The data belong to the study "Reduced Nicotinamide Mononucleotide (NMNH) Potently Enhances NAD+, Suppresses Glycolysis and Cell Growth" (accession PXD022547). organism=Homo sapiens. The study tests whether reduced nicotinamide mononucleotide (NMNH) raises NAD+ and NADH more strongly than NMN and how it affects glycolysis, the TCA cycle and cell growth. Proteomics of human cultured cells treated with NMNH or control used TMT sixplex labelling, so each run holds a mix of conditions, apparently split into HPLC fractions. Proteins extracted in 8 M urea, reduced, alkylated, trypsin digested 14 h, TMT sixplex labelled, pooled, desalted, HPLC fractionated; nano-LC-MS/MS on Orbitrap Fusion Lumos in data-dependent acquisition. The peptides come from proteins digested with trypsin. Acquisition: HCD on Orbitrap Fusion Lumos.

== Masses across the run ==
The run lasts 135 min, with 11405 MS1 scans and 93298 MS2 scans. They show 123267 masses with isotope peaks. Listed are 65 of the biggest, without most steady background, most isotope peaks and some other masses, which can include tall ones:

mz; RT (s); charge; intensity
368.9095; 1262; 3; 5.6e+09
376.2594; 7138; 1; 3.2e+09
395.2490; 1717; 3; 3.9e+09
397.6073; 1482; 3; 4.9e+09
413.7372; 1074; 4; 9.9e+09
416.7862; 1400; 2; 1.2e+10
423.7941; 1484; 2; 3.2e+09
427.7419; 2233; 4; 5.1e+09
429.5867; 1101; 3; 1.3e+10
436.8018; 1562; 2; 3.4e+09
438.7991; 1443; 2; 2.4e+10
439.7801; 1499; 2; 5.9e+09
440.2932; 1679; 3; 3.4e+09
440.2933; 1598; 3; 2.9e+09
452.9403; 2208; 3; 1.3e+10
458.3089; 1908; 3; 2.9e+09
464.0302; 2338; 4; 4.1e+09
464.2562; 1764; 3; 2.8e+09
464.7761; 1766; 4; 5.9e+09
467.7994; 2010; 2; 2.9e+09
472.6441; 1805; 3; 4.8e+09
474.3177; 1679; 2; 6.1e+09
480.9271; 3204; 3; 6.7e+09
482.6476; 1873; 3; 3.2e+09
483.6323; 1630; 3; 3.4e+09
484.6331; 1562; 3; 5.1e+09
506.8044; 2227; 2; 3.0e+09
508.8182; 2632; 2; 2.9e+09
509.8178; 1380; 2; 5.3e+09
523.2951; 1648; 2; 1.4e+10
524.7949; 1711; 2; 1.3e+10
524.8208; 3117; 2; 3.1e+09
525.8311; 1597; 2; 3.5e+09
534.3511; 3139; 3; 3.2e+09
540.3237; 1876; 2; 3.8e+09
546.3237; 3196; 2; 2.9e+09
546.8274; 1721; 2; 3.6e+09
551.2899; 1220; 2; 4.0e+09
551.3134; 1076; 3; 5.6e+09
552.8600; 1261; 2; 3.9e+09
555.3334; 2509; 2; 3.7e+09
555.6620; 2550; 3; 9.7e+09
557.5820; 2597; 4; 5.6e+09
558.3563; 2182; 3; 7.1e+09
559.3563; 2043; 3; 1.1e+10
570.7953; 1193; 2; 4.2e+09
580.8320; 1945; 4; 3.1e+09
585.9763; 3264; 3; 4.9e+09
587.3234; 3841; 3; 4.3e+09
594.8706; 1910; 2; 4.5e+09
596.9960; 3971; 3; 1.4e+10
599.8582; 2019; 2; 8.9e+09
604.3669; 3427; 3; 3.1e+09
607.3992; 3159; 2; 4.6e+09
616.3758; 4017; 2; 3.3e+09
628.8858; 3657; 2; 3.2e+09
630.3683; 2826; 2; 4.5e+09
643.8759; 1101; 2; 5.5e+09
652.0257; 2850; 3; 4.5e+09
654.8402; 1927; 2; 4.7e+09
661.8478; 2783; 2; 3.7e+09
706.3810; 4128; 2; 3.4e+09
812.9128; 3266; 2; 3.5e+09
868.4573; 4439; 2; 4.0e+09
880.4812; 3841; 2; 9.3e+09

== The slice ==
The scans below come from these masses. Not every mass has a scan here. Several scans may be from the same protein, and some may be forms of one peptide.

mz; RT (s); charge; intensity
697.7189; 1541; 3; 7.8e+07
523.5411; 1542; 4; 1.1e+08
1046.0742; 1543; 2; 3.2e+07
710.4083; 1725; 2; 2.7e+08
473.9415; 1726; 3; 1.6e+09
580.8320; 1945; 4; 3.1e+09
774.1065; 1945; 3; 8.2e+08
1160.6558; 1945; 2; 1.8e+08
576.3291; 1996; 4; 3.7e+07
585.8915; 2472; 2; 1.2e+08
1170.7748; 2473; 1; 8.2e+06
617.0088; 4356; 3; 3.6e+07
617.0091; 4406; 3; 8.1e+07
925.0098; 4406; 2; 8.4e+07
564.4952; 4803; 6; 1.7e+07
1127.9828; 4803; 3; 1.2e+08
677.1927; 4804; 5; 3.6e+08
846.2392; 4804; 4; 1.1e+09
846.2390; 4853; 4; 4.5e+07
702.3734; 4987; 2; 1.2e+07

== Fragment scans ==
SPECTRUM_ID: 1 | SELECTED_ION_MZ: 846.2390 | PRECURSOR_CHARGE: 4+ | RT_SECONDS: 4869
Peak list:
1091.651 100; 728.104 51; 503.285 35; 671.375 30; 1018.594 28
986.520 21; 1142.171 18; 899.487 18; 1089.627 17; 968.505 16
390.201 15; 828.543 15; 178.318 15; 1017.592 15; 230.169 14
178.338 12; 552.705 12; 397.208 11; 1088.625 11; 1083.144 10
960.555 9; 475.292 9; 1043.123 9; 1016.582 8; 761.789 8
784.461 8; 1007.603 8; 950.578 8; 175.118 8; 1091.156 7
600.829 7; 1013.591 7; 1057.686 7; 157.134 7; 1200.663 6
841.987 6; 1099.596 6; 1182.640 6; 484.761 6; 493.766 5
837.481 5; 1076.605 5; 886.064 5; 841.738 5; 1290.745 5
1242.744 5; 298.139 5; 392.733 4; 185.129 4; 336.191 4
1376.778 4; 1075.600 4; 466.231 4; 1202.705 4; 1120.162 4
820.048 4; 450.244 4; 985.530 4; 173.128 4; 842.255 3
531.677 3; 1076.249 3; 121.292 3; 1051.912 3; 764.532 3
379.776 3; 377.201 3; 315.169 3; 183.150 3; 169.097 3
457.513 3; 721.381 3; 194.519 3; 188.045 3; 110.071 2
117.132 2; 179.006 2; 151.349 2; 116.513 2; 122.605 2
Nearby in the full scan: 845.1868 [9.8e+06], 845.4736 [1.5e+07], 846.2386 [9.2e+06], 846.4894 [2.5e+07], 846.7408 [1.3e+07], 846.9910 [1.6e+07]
Proposed peptides:
  [TMT6plex]-C[Carbamidomethyl]IPALDSLTPANEDQK[TMT6plex]IGIEIIK[TMT6plex]R, near certain, 99%
Peak identities: 157.134 [int. AL-CO] | 169.097 [int. PA] | 175.118 [y1] | 185.129 [int. AL] | 230.169 [whole tag] | 379.776 [y4++] | 390.201 [b1] | 397.208 [int. PALD] | 475.292 [a2] | 503.285 [b2] | 552.705 [y10+++] | 671.375 [b4] | 728.104 [y15+++] | 761.789 [y16+++] | 764.532 [y9++] | 784.461 [b5] | 820.048 [y10-NH3++] | 828.543 [y10++] | 841.738 [p-H2O++++] | 841.987 [p-NH3++++] | 886.064 [y11++] | 899.487 [b6] | 950.578 [y12++] | 960.555 [y22+++] | 968.505 [b7-H2O] | 986.520 [b7] | 1007.603 [y13++] | 1043.123 [y14++] | 1057.686 [y7] | 1083.144 [y15-NH3++] | 1091.651 [y15++] | 1099.596 [b8] | 1142.171 [y16++] | 1182.640 [b9-H2O] | 1200.663 [b9] | 1290.745 [y19-H2O++]

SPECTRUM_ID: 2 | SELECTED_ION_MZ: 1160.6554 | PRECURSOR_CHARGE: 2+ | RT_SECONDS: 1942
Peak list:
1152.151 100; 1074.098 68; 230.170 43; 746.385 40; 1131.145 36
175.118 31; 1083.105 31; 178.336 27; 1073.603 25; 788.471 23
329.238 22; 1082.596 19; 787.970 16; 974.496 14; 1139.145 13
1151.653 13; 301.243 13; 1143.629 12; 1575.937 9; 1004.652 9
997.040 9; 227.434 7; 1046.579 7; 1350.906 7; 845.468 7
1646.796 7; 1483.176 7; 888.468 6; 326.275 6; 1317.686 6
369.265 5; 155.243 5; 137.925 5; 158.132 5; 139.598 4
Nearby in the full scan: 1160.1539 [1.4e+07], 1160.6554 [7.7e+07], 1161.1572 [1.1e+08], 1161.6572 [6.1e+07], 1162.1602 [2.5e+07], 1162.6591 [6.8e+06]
Proposed peptides:
  [TMT6plex]-VGGTSDVEVNEK[TMT6plex]K[TMT6plex]DR, very likely, 90%
Peak identities: 175.118 [y1] | 230.170 [whole tag] | 301.243 [a1] | 329.238 [b1] | 746.385 [b6] | 787.970 [y9++] | 788.471 [y9++ 13C] | 845.468 [b7] | 974.496 [b8] | 1004.652 [y4] | 1073.603 [b14++] | 1151.653 [p-H2O++] | 1152.151 [p-NH3++]

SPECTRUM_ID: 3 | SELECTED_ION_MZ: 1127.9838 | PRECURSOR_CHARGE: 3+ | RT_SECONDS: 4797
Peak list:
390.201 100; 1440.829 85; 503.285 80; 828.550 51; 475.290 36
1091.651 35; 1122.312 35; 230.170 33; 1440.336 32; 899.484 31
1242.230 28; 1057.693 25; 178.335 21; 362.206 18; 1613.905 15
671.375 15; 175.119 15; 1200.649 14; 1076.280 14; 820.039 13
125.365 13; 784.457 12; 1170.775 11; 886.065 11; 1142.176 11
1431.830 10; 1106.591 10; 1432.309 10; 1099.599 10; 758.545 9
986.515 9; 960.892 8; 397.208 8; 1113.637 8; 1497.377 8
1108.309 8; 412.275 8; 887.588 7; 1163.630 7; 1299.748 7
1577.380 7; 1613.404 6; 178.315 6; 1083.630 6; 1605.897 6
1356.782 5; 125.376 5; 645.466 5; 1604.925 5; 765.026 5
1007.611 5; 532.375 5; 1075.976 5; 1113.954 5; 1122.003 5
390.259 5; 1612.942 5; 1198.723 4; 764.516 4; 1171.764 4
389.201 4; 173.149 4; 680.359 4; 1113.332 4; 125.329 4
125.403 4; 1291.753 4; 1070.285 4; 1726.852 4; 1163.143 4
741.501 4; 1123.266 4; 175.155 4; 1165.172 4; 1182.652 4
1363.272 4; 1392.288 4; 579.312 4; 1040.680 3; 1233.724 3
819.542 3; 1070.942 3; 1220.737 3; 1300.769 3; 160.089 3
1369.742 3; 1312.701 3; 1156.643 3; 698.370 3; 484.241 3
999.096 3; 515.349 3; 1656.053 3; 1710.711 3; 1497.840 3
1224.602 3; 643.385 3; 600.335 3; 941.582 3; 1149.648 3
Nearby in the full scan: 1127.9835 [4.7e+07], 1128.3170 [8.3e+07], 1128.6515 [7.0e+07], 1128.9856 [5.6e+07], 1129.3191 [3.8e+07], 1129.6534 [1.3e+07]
Same neutral mass as scan 1, in a different charge state. The peaks in common include scan 1's y1, y7, y9++, y10++, y11++, y13++, y15++ and y16++.
Proposed peptides:
  [TMT6plex]-C[Carbamidomethyl]IPALDSLTPANEDQK[TMT6plex]IGIEIIK[TMT6plex]R, near certain, 99%
Peak identities: 175.119 [y1] | 230.170 [whole tag] | 362.206 [a1] | 390.201 [b1] | 397.208 [int. PALD] | 475.290 [a2] | 484.241 [int. PALDS] | 503.285 [b2] | 515.349 [y2-NH3] | 532.375 [y2] | 600.335 [b3] | 645.466 [y3] | 671.375 [b4] | 758.545 [y4] | 764.516 [y9++] | 784.457 [b5] | 819.542 [y10-H2O++] | 820.039 [y10-NH3++] | 828.550 [y10++] | 886.065 [y11++] | 887.588 [y5] | 899.484 [b6] | 941.582 [y12-H2O++] | 986.515 [b7] | 999.096 [y13-NH3++] | 1007.611 [y13++] | 1057.693 [y7] | 1091.651 [y15++] | 1099.599 [b8] | 1106.591 [b16++] | 1122.312 [p-NH3+++] | 1142.176 [y16++] | 1163.143 [b17++] | 1170.775 [y8] | 1182.652 [b9-H2O] | 1198.723 [y17++] | 1200.649 [b9] | 1233.724 [y18-NH3++] | 1242.230 [y18++] | 1299.748 [y19++] | 1312.701 [b20++] | 1431.830 [y22-NH3++] | 1440.336 [y22++] | 1440.829 [y22++ 13C] | 1726.852 [b14]

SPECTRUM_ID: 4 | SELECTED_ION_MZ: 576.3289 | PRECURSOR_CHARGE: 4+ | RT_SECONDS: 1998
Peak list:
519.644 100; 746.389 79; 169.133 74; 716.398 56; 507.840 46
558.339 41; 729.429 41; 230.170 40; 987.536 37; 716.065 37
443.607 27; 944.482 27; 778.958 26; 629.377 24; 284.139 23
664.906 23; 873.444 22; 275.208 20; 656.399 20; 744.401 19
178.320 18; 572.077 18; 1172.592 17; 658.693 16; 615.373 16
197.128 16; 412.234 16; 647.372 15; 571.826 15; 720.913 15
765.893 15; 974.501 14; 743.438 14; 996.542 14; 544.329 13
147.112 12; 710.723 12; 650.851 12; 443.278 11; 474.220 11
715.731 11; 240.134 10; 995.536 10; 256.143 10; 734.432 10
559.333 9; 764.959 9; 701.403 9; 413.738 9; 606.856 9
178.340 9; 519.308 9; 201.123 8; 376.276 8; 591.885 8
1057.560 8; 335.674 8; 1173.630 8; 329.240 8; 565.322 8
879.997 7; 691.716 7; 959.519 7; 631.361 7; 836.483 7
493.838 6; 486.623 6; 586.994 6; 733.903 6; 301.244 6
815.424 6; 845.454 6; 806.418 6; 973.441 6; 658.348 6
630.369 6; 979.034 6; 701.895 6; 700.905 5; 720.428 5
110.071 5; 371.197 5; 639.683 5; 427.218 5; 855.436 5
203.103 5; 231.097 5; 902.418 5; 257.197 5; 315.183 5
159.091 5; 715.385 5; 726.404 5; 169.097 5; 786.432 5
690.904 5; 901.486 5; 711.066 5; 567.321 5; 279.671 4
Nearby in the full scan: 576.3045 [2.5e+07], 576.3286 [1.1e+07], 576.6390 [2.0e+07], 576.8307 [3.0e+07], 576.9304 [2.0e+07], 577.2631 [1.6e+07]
Against scan 2, the neutral mass is about 18.01 Da lighter. Shared peaks include scan 2's b1, b6, b7 and b8. Shifted by that mass, divided by the ion's charge: that scan's y9++ to 778.958.
Proposed peptides:
  [TMT6plex]-VGGTSDVEVNEK[TMT6plex]K[TMT6plex]D[Dehydrated]R, likely, 80%
  [TMT6plex]-VGGTSDVEVNE[Dehydrated]K[TMT6plex]K[TMT6plex]DR, long shot, 5%
  another sequence or form, long shot, 15%
Same sequence; the site is what is uncertain.
Peak identities (top candidate): 230.170 [whole tag] | 301.244 [a1] | 329.240 [b1] | 443.278 [b3] | 443.607 [y7+++] | 486.623 [y8+++] | 519.644 [y9+++] | 544.329 [b4] | 571.826 [p-H2O++++] | 572.077 [p-NH3++++] | 586.994 [y11+++] | 606.856 [y6-NH3++] | 615.373 [y6++] | 631.361 [b5] | 639.683 [y13+++] | 656.399 [y7-NH3++] | 658.693 [y14+++] | 664.906 [y7++] | 720.428 [y8-H2O++] | 720.913 [y8-NH3++] | 729.429 [y8++] | 746.389 [b6] | 778.958 [y9++] | 836.483 [y10++] | 845.454 [b7] | 879.997 [y11++] | 974.501 [b8] | 979.034 [y14-NH3++] | 987.536 [y14++]

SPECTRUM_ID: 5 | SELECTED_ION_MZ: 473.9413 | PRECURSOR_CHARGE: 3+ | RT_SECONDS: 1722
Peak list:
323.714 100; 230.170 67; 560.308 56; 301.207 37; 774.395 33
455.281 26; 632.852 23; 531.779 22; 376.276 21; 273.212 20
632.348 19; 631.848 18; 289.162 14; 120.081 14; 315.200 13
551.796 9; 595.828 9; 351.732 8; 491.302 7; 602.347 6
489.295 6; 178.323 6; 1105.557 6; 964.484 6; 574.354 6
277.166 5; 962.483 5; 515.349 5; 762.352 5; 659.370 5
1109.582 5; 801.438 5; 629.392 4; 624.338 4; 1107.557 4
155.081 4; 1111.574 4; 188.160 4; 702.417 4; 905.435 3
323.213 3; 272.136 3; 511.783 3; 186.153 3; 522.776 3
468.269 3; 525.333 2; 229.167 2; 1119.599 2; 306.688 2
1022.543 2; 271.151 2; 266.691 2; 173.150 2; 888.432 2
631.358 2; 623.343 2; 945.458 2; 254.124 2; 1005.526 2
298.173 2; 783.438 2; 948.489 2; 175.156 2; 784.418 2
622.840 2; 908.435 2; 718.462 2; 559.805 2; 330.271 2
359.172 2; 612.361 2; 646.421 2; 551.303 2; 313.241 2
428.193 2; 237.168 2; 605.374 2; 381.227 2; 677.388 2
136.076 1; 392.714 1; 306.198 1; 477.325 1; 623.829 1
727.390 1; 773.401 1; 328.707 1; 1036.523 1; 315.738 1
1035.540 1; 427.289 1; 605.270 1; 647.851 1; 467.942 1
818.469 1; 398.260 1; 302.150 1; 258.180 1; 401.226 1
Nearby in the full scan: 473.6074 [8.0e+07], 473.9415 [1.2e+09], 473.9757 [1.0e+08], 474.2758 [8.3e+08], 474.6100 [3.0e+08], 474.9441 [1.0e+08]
Proposed peptides:
  [TMT6plex]-APGFGDNRK[TMT6plex], near certain, 99%
Peak identities: 120.081 [Imm-F] | 155.081 [int. PG] | 230.170 [whole tag] | 258.180 [y2-NH3++] | 266.691 [y2++] | 271.151 [int. NR] | 273.212 [a1] | 301.207 [b1] | 302.150 [int. PGF] | 315.200 [y3-NH3++] | 323.714 [y3++] | 359.172 [int. PGFG] | 376.276 [y1] | 381.227 [y4++] | 398.260 [b2] | 401.226 [y5-NH3++] | 427.289 [a3] | 455.281 [b3] | 467.942 [p-H2O+++] | 468.269 [p-NH3+++] | 511.783 [y7++] | 515.349 [y2-NH3] | 522.776 [b8++] | 551.303 [y8-H2O++] | 551.796 [y8-NH3++] | 560.308 [y8++] | 574.354 [a4] | 602.347 [b4] | 629.392 [y3-NH3] | 646.421 [y3] | 659.370 [b5] | 774.395 [b6] | 801.438 [y5-NH3] | 818.469 [y5] | 888.432 [b7] | 1005.526 [y7-NH3] | 1119.599 [y8]

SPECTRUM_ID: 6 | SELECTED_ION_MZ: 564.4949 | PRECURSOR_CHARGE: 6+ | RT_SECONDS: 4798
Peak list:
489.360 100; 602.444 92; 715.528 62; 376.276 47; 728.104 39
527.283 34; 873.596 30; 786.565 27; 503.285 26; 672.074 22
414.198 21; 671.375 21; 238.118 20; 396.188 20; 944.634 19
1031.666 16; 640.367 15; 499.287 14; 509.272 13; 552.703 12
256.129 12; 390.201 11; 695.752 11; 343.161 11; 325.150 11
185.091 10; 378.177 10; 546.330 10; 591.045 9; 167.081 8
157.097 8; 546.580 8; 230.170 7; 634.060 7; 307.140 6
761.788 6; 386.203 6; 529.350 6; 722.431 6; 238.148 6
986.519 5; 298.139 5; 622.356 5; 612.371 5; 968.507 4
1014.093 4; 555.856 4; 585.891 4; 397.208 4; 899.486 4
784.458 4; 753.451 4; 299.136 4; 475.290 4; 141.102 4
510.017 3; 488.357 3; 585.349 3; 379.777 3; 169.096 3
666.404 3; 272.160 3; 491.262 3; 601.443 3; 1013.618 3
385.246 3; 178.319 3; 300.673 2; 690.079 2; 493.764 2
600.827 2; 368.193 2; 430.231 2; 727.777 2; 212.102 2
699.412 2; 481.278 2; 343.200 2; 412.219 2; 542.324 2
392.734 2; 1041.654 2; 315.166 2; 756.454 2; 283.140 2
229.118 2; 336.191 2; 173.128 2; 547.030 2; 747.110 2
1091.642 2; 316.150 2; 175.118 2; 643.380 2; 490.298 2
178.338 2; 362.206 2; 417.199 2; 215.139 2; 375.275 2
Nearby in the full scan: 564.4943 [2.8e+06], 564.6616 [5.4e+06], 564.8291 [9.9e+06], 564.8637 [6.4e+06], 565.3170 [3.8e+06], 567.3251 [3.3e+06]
The same neutral mass as scan 1, in a different charge state. Recurring here: scan 1's b6, b7, y1, y4++, y10+++, y15++, y15+++ and y16+++.
Proposed peptides:
  [TMT6plex]-C[Carbamidomethyl]IPALDSLTPANEDQK[TMT6plex]IGIEIIK[TMT6plex]R, near certain, 99%
Peak identities: 175.118 [y1] | 230.170 [whole tag] | 283.140 [int. PAN] | 298.139 [int. LDS-H2O] | 316.150 [int. LDS] | 362.206 [a1] | 379.777 [y4++] | 390.201 [b1] | 397.208 [int. PALD] | 417.199 [int. DSLT] | 475.290 [a2] | 503.285 [b2] | 510.017 [y9+++] | 529.350 [y7++] | 552.703 [y10+++] | 585.891 [y8++] | 591.045 [y11+++] | 634.060 [y12+++] | 643.380 [a4] | 671.375 [b4] | 672.074 [y13+++] | 695.752 [y14+++] | 728.104 [y15+++] | 761.788 [y16+++] | 784.458 [b5] | 899.486 [b6] | 968.507 [b7-H2O] | 986.519 [b7] | 1091.642 [y15++]

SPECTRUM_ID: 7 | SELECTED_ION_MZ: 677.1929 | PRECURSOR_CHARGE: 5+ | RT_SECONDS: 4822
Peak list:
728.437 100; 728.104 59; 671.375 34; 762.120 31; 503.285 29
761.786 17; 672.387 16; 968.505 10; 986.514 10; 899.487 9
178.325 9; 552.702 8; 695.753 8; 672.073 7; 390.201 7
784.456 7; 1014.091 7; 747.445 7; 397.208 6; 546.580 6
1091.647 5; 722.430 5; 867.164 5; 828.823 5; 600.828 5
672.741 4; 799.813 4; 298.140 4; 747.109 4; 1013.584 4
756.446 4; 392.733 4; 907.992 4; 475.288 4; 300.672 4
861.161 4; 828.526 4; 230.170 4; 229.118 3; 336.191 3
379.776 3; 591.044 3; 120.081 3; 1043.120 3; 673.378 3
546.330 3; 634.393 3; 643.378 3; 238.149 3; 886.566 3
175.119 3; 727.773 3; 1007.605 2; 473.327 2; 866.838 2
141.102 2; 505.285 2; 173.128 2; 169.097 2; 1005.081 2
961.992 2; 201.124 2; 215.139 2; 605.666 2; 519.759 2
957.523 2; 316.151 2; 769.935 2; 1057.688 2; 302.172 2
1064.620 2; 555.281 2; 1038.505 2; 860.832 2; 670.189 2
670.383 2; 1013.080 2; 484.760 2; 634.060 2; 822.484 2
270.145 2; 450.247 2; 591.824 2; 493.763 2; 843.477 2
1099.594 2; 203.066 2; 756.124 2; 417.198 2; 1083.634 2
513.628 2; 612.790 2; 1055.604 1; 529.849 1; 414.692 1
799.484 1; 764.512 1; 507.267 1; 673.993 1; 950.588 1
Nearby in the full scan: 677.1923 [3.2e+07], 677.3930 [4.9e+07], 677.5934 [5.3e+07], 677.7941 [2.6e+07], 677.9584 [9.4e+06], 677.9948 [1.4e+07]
Same neutral mass as scan 1, at another charge. The peaks in common include scan 1's y7, y10+++, y12++, y13++, y14++, y15++, y15+++ and y16+++.
Proposed peptides:
  [TMT6plex]-C[Carbamidomethyl]IPALDSLTPANEDQK[TMT6plex]IGIEIIK[TMT6plex]R, near certain, 99%
Peak identities: 141.102 [int. PA-CO] | 169.097 [int. PA] | 173.128 [int. SL-CO] | 175.119 [y1] | 201.124 [int. SL] | 203.066 [int. DS] | 215.139 [int. LT] | 229.118 [int. LD] | 230.170 [whole tag] | 270.145 [int. TPA] | 298.140 [int. LDS-H2O] | 302.172 [int. SLT] | 316.151 [int. LDS] | 379.776 [y4++] | 390.201 [b1] | 397.208 [int. PALD] | 417.198 [int. DSLT] | 475.288 [a2] | 503.285 [b2] | 552.702 [y10+++] | 591.044 [y11+++] | 634.060 [y12+++] | 634.393 [y12+++ 13C] | 643.378 [a4] | 671.375 [b4] | 672.073 [y13+++] | 695.753 [y14+++] | 728.104 [y15+++] | 728.437 [y15+++ 13C] | 761.786 [y16+++] | 762.120 [y16+++ 13C] | 764.512 [y9++] | 784.456 [b5] | 799.484 [y17+++] | 866.838 [y19+++] | 899.487 [b6] | 950.588 [y12++] | 968.505 [b7-H2O] | 986.514 [b7] | 1007.605 [y13++] | 1043.120 [y14++] | 1057.688 [y7] | 1091.647 [y15++] | 1099.594 [b8]

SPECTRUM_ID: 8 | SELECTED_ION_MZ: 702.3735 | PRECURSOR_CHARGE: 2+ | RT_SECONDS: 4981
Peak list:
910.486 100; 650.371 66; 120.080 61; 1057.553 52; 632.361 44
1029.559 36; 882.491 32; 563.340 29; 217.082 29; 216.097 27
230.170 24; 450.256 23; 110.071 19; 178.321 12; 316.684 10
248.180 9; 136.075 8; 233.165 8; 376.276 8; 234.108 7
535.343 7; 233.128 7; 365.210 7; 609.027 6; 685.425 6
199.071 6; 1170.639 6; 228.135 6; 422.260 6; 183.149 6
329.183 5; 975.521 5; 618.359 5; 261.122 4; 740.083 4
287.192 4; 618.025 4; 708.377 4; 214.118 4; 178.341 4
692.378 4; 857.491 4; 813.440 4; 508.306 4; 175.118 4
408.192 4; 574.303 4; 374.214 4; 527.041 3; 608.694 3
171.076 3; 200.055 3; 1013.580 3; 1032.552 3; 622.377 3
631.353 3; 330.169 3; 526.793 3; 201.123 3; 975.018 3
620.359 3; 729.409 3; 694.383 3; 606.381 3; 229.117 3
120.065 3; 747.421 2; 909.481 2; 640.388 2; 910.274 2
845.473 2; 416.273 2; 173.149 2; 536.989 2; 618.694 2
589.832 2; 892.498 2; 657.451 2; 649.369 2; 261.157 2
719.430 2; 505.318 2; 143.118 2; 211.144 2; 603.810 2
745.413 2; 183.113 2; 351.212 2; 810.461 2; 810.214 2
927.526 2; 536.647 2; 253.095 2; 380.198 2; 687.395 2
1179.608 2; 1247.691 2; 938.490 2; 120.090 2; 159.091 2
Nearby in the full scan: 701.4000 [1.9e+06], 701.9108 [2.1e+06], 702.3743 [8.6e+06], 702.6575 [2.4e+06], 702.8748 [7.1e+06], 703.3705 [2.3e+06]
Proposed peptides:
  [TMT6plex]-GYISPYFINT, near certain, 99%
Peak identities: 120.065 [y1] | 120.080 [Imm-F] | 136.075 [Imm-Y] | 183.113 [int. IS-H2O] | 201.123 [int. IS] | 216.097 [y2-H2O] | 217.082 [y2-NH3] | 228.135 [int. IN] | 230.170 [whole tag] | 233.128 [int. PY-CO] | 234.108 [y2] | 261.122 [int. PY] | 287.192 [b1] | 329.183 [y3-H2O] | 330.169 [y3-NH3] | 408.192 [int. PYF] | 422.260 [a2] | 450.256 [b2] | 535.343 [a3] | 563.340 [b3] | 622.377 [a4] | 632.361 [b4-H2O] | 650.371 [b4] | 719.430 [a5] | 729.409 [b5-H2O] | 747.421 [b5] | 882.491 [a6] | 910.486 [b6] | 1029.559 [a7] | 1057.553 [b7] | 1170.639 [b8]

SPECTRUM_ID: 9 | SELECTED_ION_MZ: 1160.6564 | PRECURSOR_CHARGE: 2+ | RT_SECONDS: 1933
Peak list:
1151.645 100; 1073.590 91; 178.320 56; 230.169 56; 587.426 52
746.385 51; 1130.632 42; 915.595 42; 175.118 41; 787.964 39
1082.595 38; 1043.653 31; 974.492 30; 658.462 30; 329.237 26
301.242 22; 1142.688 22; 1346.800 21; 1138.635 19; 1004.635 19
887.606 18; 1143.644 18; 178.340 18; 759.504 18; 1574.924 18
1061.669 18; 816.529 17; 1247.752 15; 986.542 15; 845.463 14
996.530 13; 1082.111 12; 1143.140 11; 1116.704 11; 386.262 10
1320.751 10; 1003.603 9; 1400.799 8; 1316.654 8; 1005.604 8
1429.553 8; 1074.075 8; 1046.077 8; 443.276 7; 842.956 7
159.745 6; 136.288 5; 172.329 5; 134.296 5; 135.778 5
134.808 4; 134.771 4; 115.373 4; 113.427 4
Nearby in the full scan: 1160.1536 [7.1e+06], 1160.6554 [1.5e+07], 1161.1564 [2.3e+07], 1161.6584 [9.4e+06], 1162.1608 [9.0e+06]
Same precursor as scan 2 and at about the same time. Shared peaks include scan 2's b1, b6, b7, b8, b14++, y1 and y9++.
Proposed peptides:
  [TMT6plex]-VGGTSDVEVNEK[TMT6plex]K[TMT6plex]DR, near certain, 99%
Peak identities: 175.118 [y1] | 230.169 [whole tag] | 301.242 [a1] | 329.237 [b1] | 386.262 [b2] | 443.276 [b3] | 746.385 [b6] | 787.964 [y9++] | 845.463 [b7] | 974.492 [b8] | 996.530 [y14++] | 1073.590 [b14++] | 1151.645 [p-H2O++] | 1247.752 [y6] | 1316.654 [b11] | 1346.800 [y7] | 1574.924 [y9]

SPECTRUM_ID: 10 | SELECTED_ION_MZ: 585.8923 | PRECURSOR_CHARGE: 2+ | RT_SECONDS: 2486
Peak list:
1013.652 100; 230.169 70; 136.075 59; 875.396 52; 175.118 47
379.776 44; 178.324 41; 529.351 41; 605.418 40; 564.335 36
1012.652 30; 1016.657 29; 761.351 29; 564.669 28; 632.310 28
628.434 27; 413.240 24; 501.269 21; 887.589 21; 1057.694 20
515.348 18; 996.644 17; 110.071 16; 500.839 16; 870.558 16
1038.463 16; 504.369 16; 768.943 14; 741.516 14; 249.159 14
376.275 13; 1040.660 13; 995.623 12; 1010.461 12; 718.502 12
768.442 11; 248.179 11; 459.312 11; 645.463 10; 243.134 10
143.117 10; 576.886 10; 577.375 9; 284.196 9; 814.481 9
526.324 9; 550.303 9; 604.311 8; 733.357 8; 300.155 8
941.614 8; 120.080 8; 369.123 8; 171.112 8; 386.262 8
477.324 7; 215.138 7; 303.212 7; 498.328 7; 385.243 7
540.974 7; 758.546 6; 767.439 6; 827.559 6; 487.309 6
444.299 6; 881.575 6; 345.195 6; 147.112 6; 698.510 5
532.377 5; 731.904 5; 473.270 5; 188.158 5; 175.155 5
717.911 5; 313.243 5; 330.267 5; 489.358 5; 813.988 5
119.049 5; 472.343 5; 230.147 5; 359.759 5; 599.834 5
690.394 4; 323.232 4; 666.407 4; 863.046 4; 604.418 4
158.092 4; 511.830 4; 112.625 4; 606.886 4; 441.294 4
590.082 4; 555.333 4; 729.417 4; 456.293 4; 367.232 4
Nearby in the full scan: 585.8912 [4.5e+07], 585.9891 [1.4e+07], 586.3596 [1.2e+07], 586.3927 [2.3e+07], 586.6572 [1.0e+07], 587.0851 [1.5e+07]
Against scan 6, the neutral mass is about 2211.16 Da lighter. Recurring here: that scan's y1, y4++ and y7++.
Proposed peptides:
  IGIEIIK[TMT6plex]R, near certain, 99%
Peak identities: 143.117 [a2] | 158.092 [y1-NH3] | 171.112 [b2] | 175.118 [y1] | 230.169 [whole tag] | 284.196 [b3] | 300.155 [int. GIE] | 379.776 [y4++] | 385.243 [a4] | 413.240 [b4] | 444.299 [y5++] | 498.328 [a5] | 500.839 [y6++] | 515.348 [y2-NH3] | 526.324 [b5] | 529.351 [y7++] | 532.377 [y2] | 576.886 [p-H2O++] | 577.375 [p-NH3++] | 628.434 [y3-NH3] | 645.463 [y3] | 741.516 [y4-NH3] | 758.546 [y4] | 870.558 [y5-NH3] | 887.589 [y5] | 1040.660 [y7-NH3] | 1057.694 [y7]

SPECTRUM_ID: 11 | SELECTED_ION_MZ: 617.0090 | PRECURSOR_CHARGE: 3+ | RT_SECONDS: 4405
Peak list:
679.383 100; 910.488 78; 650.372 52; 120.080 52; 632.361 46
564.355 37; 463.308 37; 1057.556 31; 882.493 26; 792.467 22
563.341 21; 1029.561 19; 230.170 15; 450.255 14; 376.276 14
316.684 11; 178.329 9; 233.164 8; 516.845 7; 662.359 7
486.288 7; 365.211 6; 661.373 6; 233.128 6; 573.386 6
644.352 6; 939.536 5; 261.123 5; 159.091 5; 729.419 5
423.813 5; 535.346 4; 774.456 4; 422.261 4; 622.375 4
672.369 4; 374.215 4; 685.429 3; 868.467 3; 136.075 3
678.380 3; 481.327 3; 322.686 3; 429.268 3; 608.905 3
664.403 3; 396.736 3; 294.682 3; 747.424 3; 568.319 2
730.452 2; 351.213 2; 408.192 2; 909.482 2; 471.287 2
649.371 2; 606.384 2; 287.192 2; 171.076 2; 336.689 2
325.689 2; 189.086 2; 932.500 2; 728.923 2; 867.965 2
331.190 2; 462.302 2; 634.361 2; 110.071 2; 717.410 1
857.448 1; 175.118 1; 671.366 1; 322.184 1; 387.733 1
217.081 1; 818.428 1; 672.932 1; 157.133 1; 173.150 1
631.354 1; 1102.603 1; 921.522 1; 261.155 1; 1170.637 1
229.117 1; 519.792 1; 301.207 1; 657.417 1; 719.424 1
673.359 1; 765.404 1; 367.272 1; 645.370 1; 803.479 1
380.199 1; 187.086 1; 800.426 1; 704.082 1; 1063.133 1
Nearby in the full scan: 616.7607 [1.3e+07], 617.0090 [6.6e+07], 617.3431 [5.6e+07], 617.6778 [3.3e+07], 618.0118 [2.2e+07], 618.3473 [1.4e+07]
Relative to scan 8, the neutral mass is about 445.27 Da heavier. The peaks in common include scan 8's b1, b2, b3, b4, b5, b6, b7 and b8. Moved by the same mass: that scan's y2 to 679.383 (y4 here).
Proposed peptides:
  [TMT6plex]-GYISPYFIN[Deamidated]TSK[TMT6plex], near certain, 99%
Peak identities: 120.080 [Imm-F] | 136.075 [Imm-Y] | 171.076 [int. TS-H2O] | 189.086 [int. TS] | 217.081 [int. N[Deamidated]T] | 229.117 [int. IN[Deamidated]] | 230.170 [whole tag] | 233.128 [int. PY-CO] | 261.123 [int. PY] | 287.192 [b1] | 331.190 [y4-H2O++] | 376.276 [y1] | 387.733 [y5-H2O++] | 396.736 [y5++] | 408.192 [int. PYF] | 422.261 [a2] | 450.255 [b2] | 463.308 [y2] | 535.346 [a3] | 563.341 [b3] | 564.355 [y3] | 622.375 [a4] | 632.361 [b4-H2O] | 650.372 [b4] | 661.373 [y4-H2O] | 662.359 [y4-NH3] | 679.383 [y4] | 729.419 [b5-H2O] | 747.424 [b5] | 774.456 [y5-H2O] | 792.467 [y5] | 882.493 [a6] | 910.488 [b6] | 921.522 [y6-H2O] | 939.536 [y6] | 1029.561 [a7] | 1057.556 [b7] | 1102.603 [y7] | 1170.637 [b8]

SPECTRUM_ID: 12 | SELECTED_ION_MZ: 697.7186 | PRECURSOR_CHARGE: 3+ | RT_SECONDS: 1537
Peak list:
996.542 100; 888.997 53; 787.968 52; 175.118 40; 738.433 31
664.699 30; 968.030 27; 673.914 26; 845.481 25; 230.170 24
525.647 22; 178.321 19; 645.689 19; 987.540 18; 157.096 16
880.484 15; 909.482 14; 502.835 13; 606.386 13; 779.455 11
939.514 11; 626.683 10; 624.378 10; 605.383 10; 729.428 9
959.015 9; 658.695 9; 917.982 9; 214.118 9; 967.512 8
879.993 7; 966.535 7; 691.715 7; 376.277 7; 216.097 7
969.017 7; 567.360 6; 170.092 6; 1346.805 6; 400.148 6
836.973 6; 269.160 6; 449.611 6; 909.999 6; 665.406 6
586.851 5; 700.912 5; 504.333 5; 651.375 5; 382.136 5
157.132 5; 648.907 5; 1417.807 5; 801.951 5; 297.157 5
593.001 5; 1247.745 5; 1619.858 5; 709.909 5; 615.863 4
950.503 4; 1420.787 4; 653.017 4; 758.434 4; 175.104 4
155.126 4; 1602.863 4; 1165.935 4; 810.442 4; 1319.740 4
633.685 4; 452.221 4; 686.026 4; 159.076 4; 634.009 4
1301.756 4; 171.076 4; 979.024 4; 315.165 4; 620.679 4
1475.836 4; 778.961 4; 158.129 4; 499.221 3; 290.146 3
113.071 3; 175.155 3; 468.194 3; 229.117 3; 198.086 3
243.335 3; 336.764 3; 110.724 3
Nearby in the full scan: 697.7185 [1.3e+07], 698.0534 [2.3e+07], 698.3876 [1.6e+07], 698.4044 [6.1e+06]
Relative to scan 2, the neutral mass is about 229.16 Da lighter. Shared peaks include that scan's y1 and y9++. Moved by the same mass, divided by the ion's charge: scan 2's b14++ to 959.015.
Proposed peptides:
  VGGTSDVEVNEK[TMT6plex]K[TMT6plex]DR, near certain, 99%
Peak identities: 157.096 [b2] | 159.076 [int. GT] | 175.118 [y1] | 198.086 [int. GGT-H2O] | 214.118 [b3] | 216.097 [int. GGT] | 229.117 [int. VE] | 230.170 [whole tag] | 290.146 [y2] | 297.157 [b4-H2O] | 315.165 [b4] | 499.221 [b6-H2O] | 502.835 [y4++] | 567.360 [y5++] | 615.863 [y6-NH3++] | 624.378 [y6++] | 626.683 [y12+++] | 645.689 [y13+++] | 664.699 [y14+++] | 665.406 [y7-NH3++] | 673.914 [y7++] | 691.715 [p-H2O+++] | 729.428 [y8-H2O++] | 738.433 [y8++] | 778.961 [y9-H2O++] | 779.455 [y9-NH3++] | 787.968 [y9++] | 836.973 [y10-NH3++] | 845.481 [y10++] | 879.993 [y11-H2O++] | 880.484 [y11-NH3++] | 888.997 [y11++] | 939.514 [y12++] | 950.503 [b14-NH3++] | 959.015 [b14++] | 968.030 [y13++] | 987.540 [y14-H2O++] | 996.542 [y14++] | 1247.745 [y6] | 1346.805 [y7] | 1475.836 [y8]

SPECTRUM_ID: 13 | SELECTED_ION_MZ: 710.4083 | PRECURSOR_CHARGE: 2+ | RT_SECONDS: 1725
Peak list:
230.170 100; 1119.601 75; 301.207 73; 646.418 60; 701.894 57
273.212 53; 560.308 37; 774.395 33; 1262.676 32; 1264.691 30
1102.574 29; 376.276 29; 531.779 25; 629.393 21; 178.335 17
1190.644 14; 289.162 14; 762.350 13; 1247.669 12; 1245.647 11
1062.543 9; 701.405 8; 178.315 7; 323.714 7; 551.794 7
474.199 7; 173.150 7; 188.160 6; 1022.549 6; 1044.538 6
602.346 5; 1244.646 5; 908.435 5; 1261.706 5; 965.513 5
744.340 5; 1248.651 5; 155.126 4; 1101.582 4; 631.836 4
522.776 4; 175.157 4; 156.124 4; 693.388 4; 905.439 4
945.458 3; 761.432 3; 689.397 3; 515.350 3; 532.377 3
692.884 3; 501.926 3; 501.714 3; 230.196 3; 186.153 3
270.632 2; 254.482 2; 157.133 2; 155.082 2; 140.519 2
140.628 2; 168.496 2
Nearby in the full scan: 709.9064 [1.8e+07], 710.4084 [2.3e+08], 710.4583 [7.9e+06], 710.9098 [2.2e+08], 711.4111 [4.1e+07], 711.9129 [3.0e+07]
The same neutral mass as scan 5, at another charge and at about the same time. The peaks in common include that scan's b1, b4, b6, b8++, y1, y3, y8 and y8++.
Proposed peptides:
  [TMT6plex]-APGFGDNRK[TMT6plex], near certain, 99%
Peak identities: 155.082 [int. PG] | 230.170 [whole tag] | 273.212 [a1] | 301.207 [b1] | 376.276 [y1] | 474.199 [int. PGFGD] | 515.350 [y2-NH3] | 522.776 [b8++] | 532.377 [y2] | 551.794 [y8-NH3++] | 560.308 [y8++] | 602.346 [b4] | 629.393 [y3-NH3] | 646.418 [y3] | 701.405 [p-H2O++] | 701.894 [p-NH3++] | 761.432 [y4] | 774.395 [b6] | 1022.549 [y7] | 1044.538 [b8] | 1101.582 [y8-H2O] | 1102.574 [y8-NH3] | 1119.601 [y8]

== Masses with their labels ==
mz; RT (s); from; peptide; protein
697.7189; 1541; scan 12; VGGTSDVEVNEK[TMT6plex]K[TMT6plex]DR; HSPD1
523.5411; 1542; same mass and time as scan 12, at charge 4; VGGTSDVEVNEK[TMT6plex]K[TMT6plex]DR; HSPD1
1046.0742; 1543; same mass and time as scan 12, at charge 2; VGGTSDVEVNEK[TMT6plex]K[TMT6plex]DR; HSPD1
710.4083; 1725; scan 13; [TMT6plex]-APGFGDNRK[TMT6plex]; HSPD1
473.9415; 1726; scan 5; [TMT6plex]-APGFGDNRK[TMT6plex]; HSPD1
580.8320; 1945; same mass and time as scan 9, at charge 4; [TMT6plex]-VGGTSDVEVNEK[TMT6plex]K[TMT6plex]DR; HSPD1
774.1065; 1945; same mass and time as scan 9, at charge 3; [TMT6plex]-VGGTSDVEVNEK[TMT6plex]K[TMT6plex]DR; HSPD1
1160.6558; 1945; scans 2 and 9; [TMT6plex]-VGGTSDVEVNEK[TMT6plex]K[TMT6plex]DR; HSPD1
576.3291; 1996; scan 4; [TMT6plex]-VGGTSDVEVNEK[TMT6plex]K[TMT6plex]D[Dehydrated]R (site uncertain); HSPD1
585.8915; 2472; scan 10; IGIEIIK[TMT6plex]R; HSPD1
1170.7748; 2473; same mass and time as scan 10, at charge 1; IGIEIIK[TMT6plex]R; HSPD1
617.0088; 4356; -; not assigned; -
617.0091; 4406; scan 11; [TMT6plex]-GYISPYFIN[Deamidated]TSK[TMT6plex]; HSPD1
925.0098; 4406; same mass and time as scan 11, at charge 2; [TMT6plex]-GYISPYFIN[Deamidated]TSK[TMT6plex]; HSPD1
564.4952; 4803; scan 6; [TMT6plex]-C[Carbamidomethyl]IPALDSLTPANEDQK[TMT6plex]IGIEIIK[TMT6plex]R; HSPD1
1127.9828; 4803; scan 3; [TMT6plex]-C[Carbamidomethyl]IPALDSLTPANEDQK[TMT6plex]IGIEIIK[TMT6plex]R; HSPD1
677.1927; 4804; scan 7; [TMT6plex]-C[Carbamidomethyl]IPALDSLTPANEDQK[TMT6plex]IGIEIIK[TMT6plex]R; HSPD1
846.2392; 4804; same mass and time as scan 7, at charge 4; [TMT6plex]-C[Carbamidomethyl]IPALDSLTPANEDQK[TMT6plex]IGIEIIK[TMT6plex]R; HSPD1
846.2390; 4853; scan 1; [TMT6plex]-C[Carbamidomethyl]IPALDSLTPANEDQK[TMT6plex]IGIEIIK[TMT6plex]R; HSPD1
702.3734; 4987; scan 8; [TMT6plex]-GYISPYFINT; HSPD1

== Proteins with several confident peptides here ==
- Scans 1, 2, 3, 4, 5, 6, 7, 8, 9, 10, 11, 12 and 13: 6 peptides of 60 kDa heat shock protein, mitochondrial (HSPD1, P10809). These scans cover residues 222-233, 302-310, 406-420 and 447-470 of its 573 residues.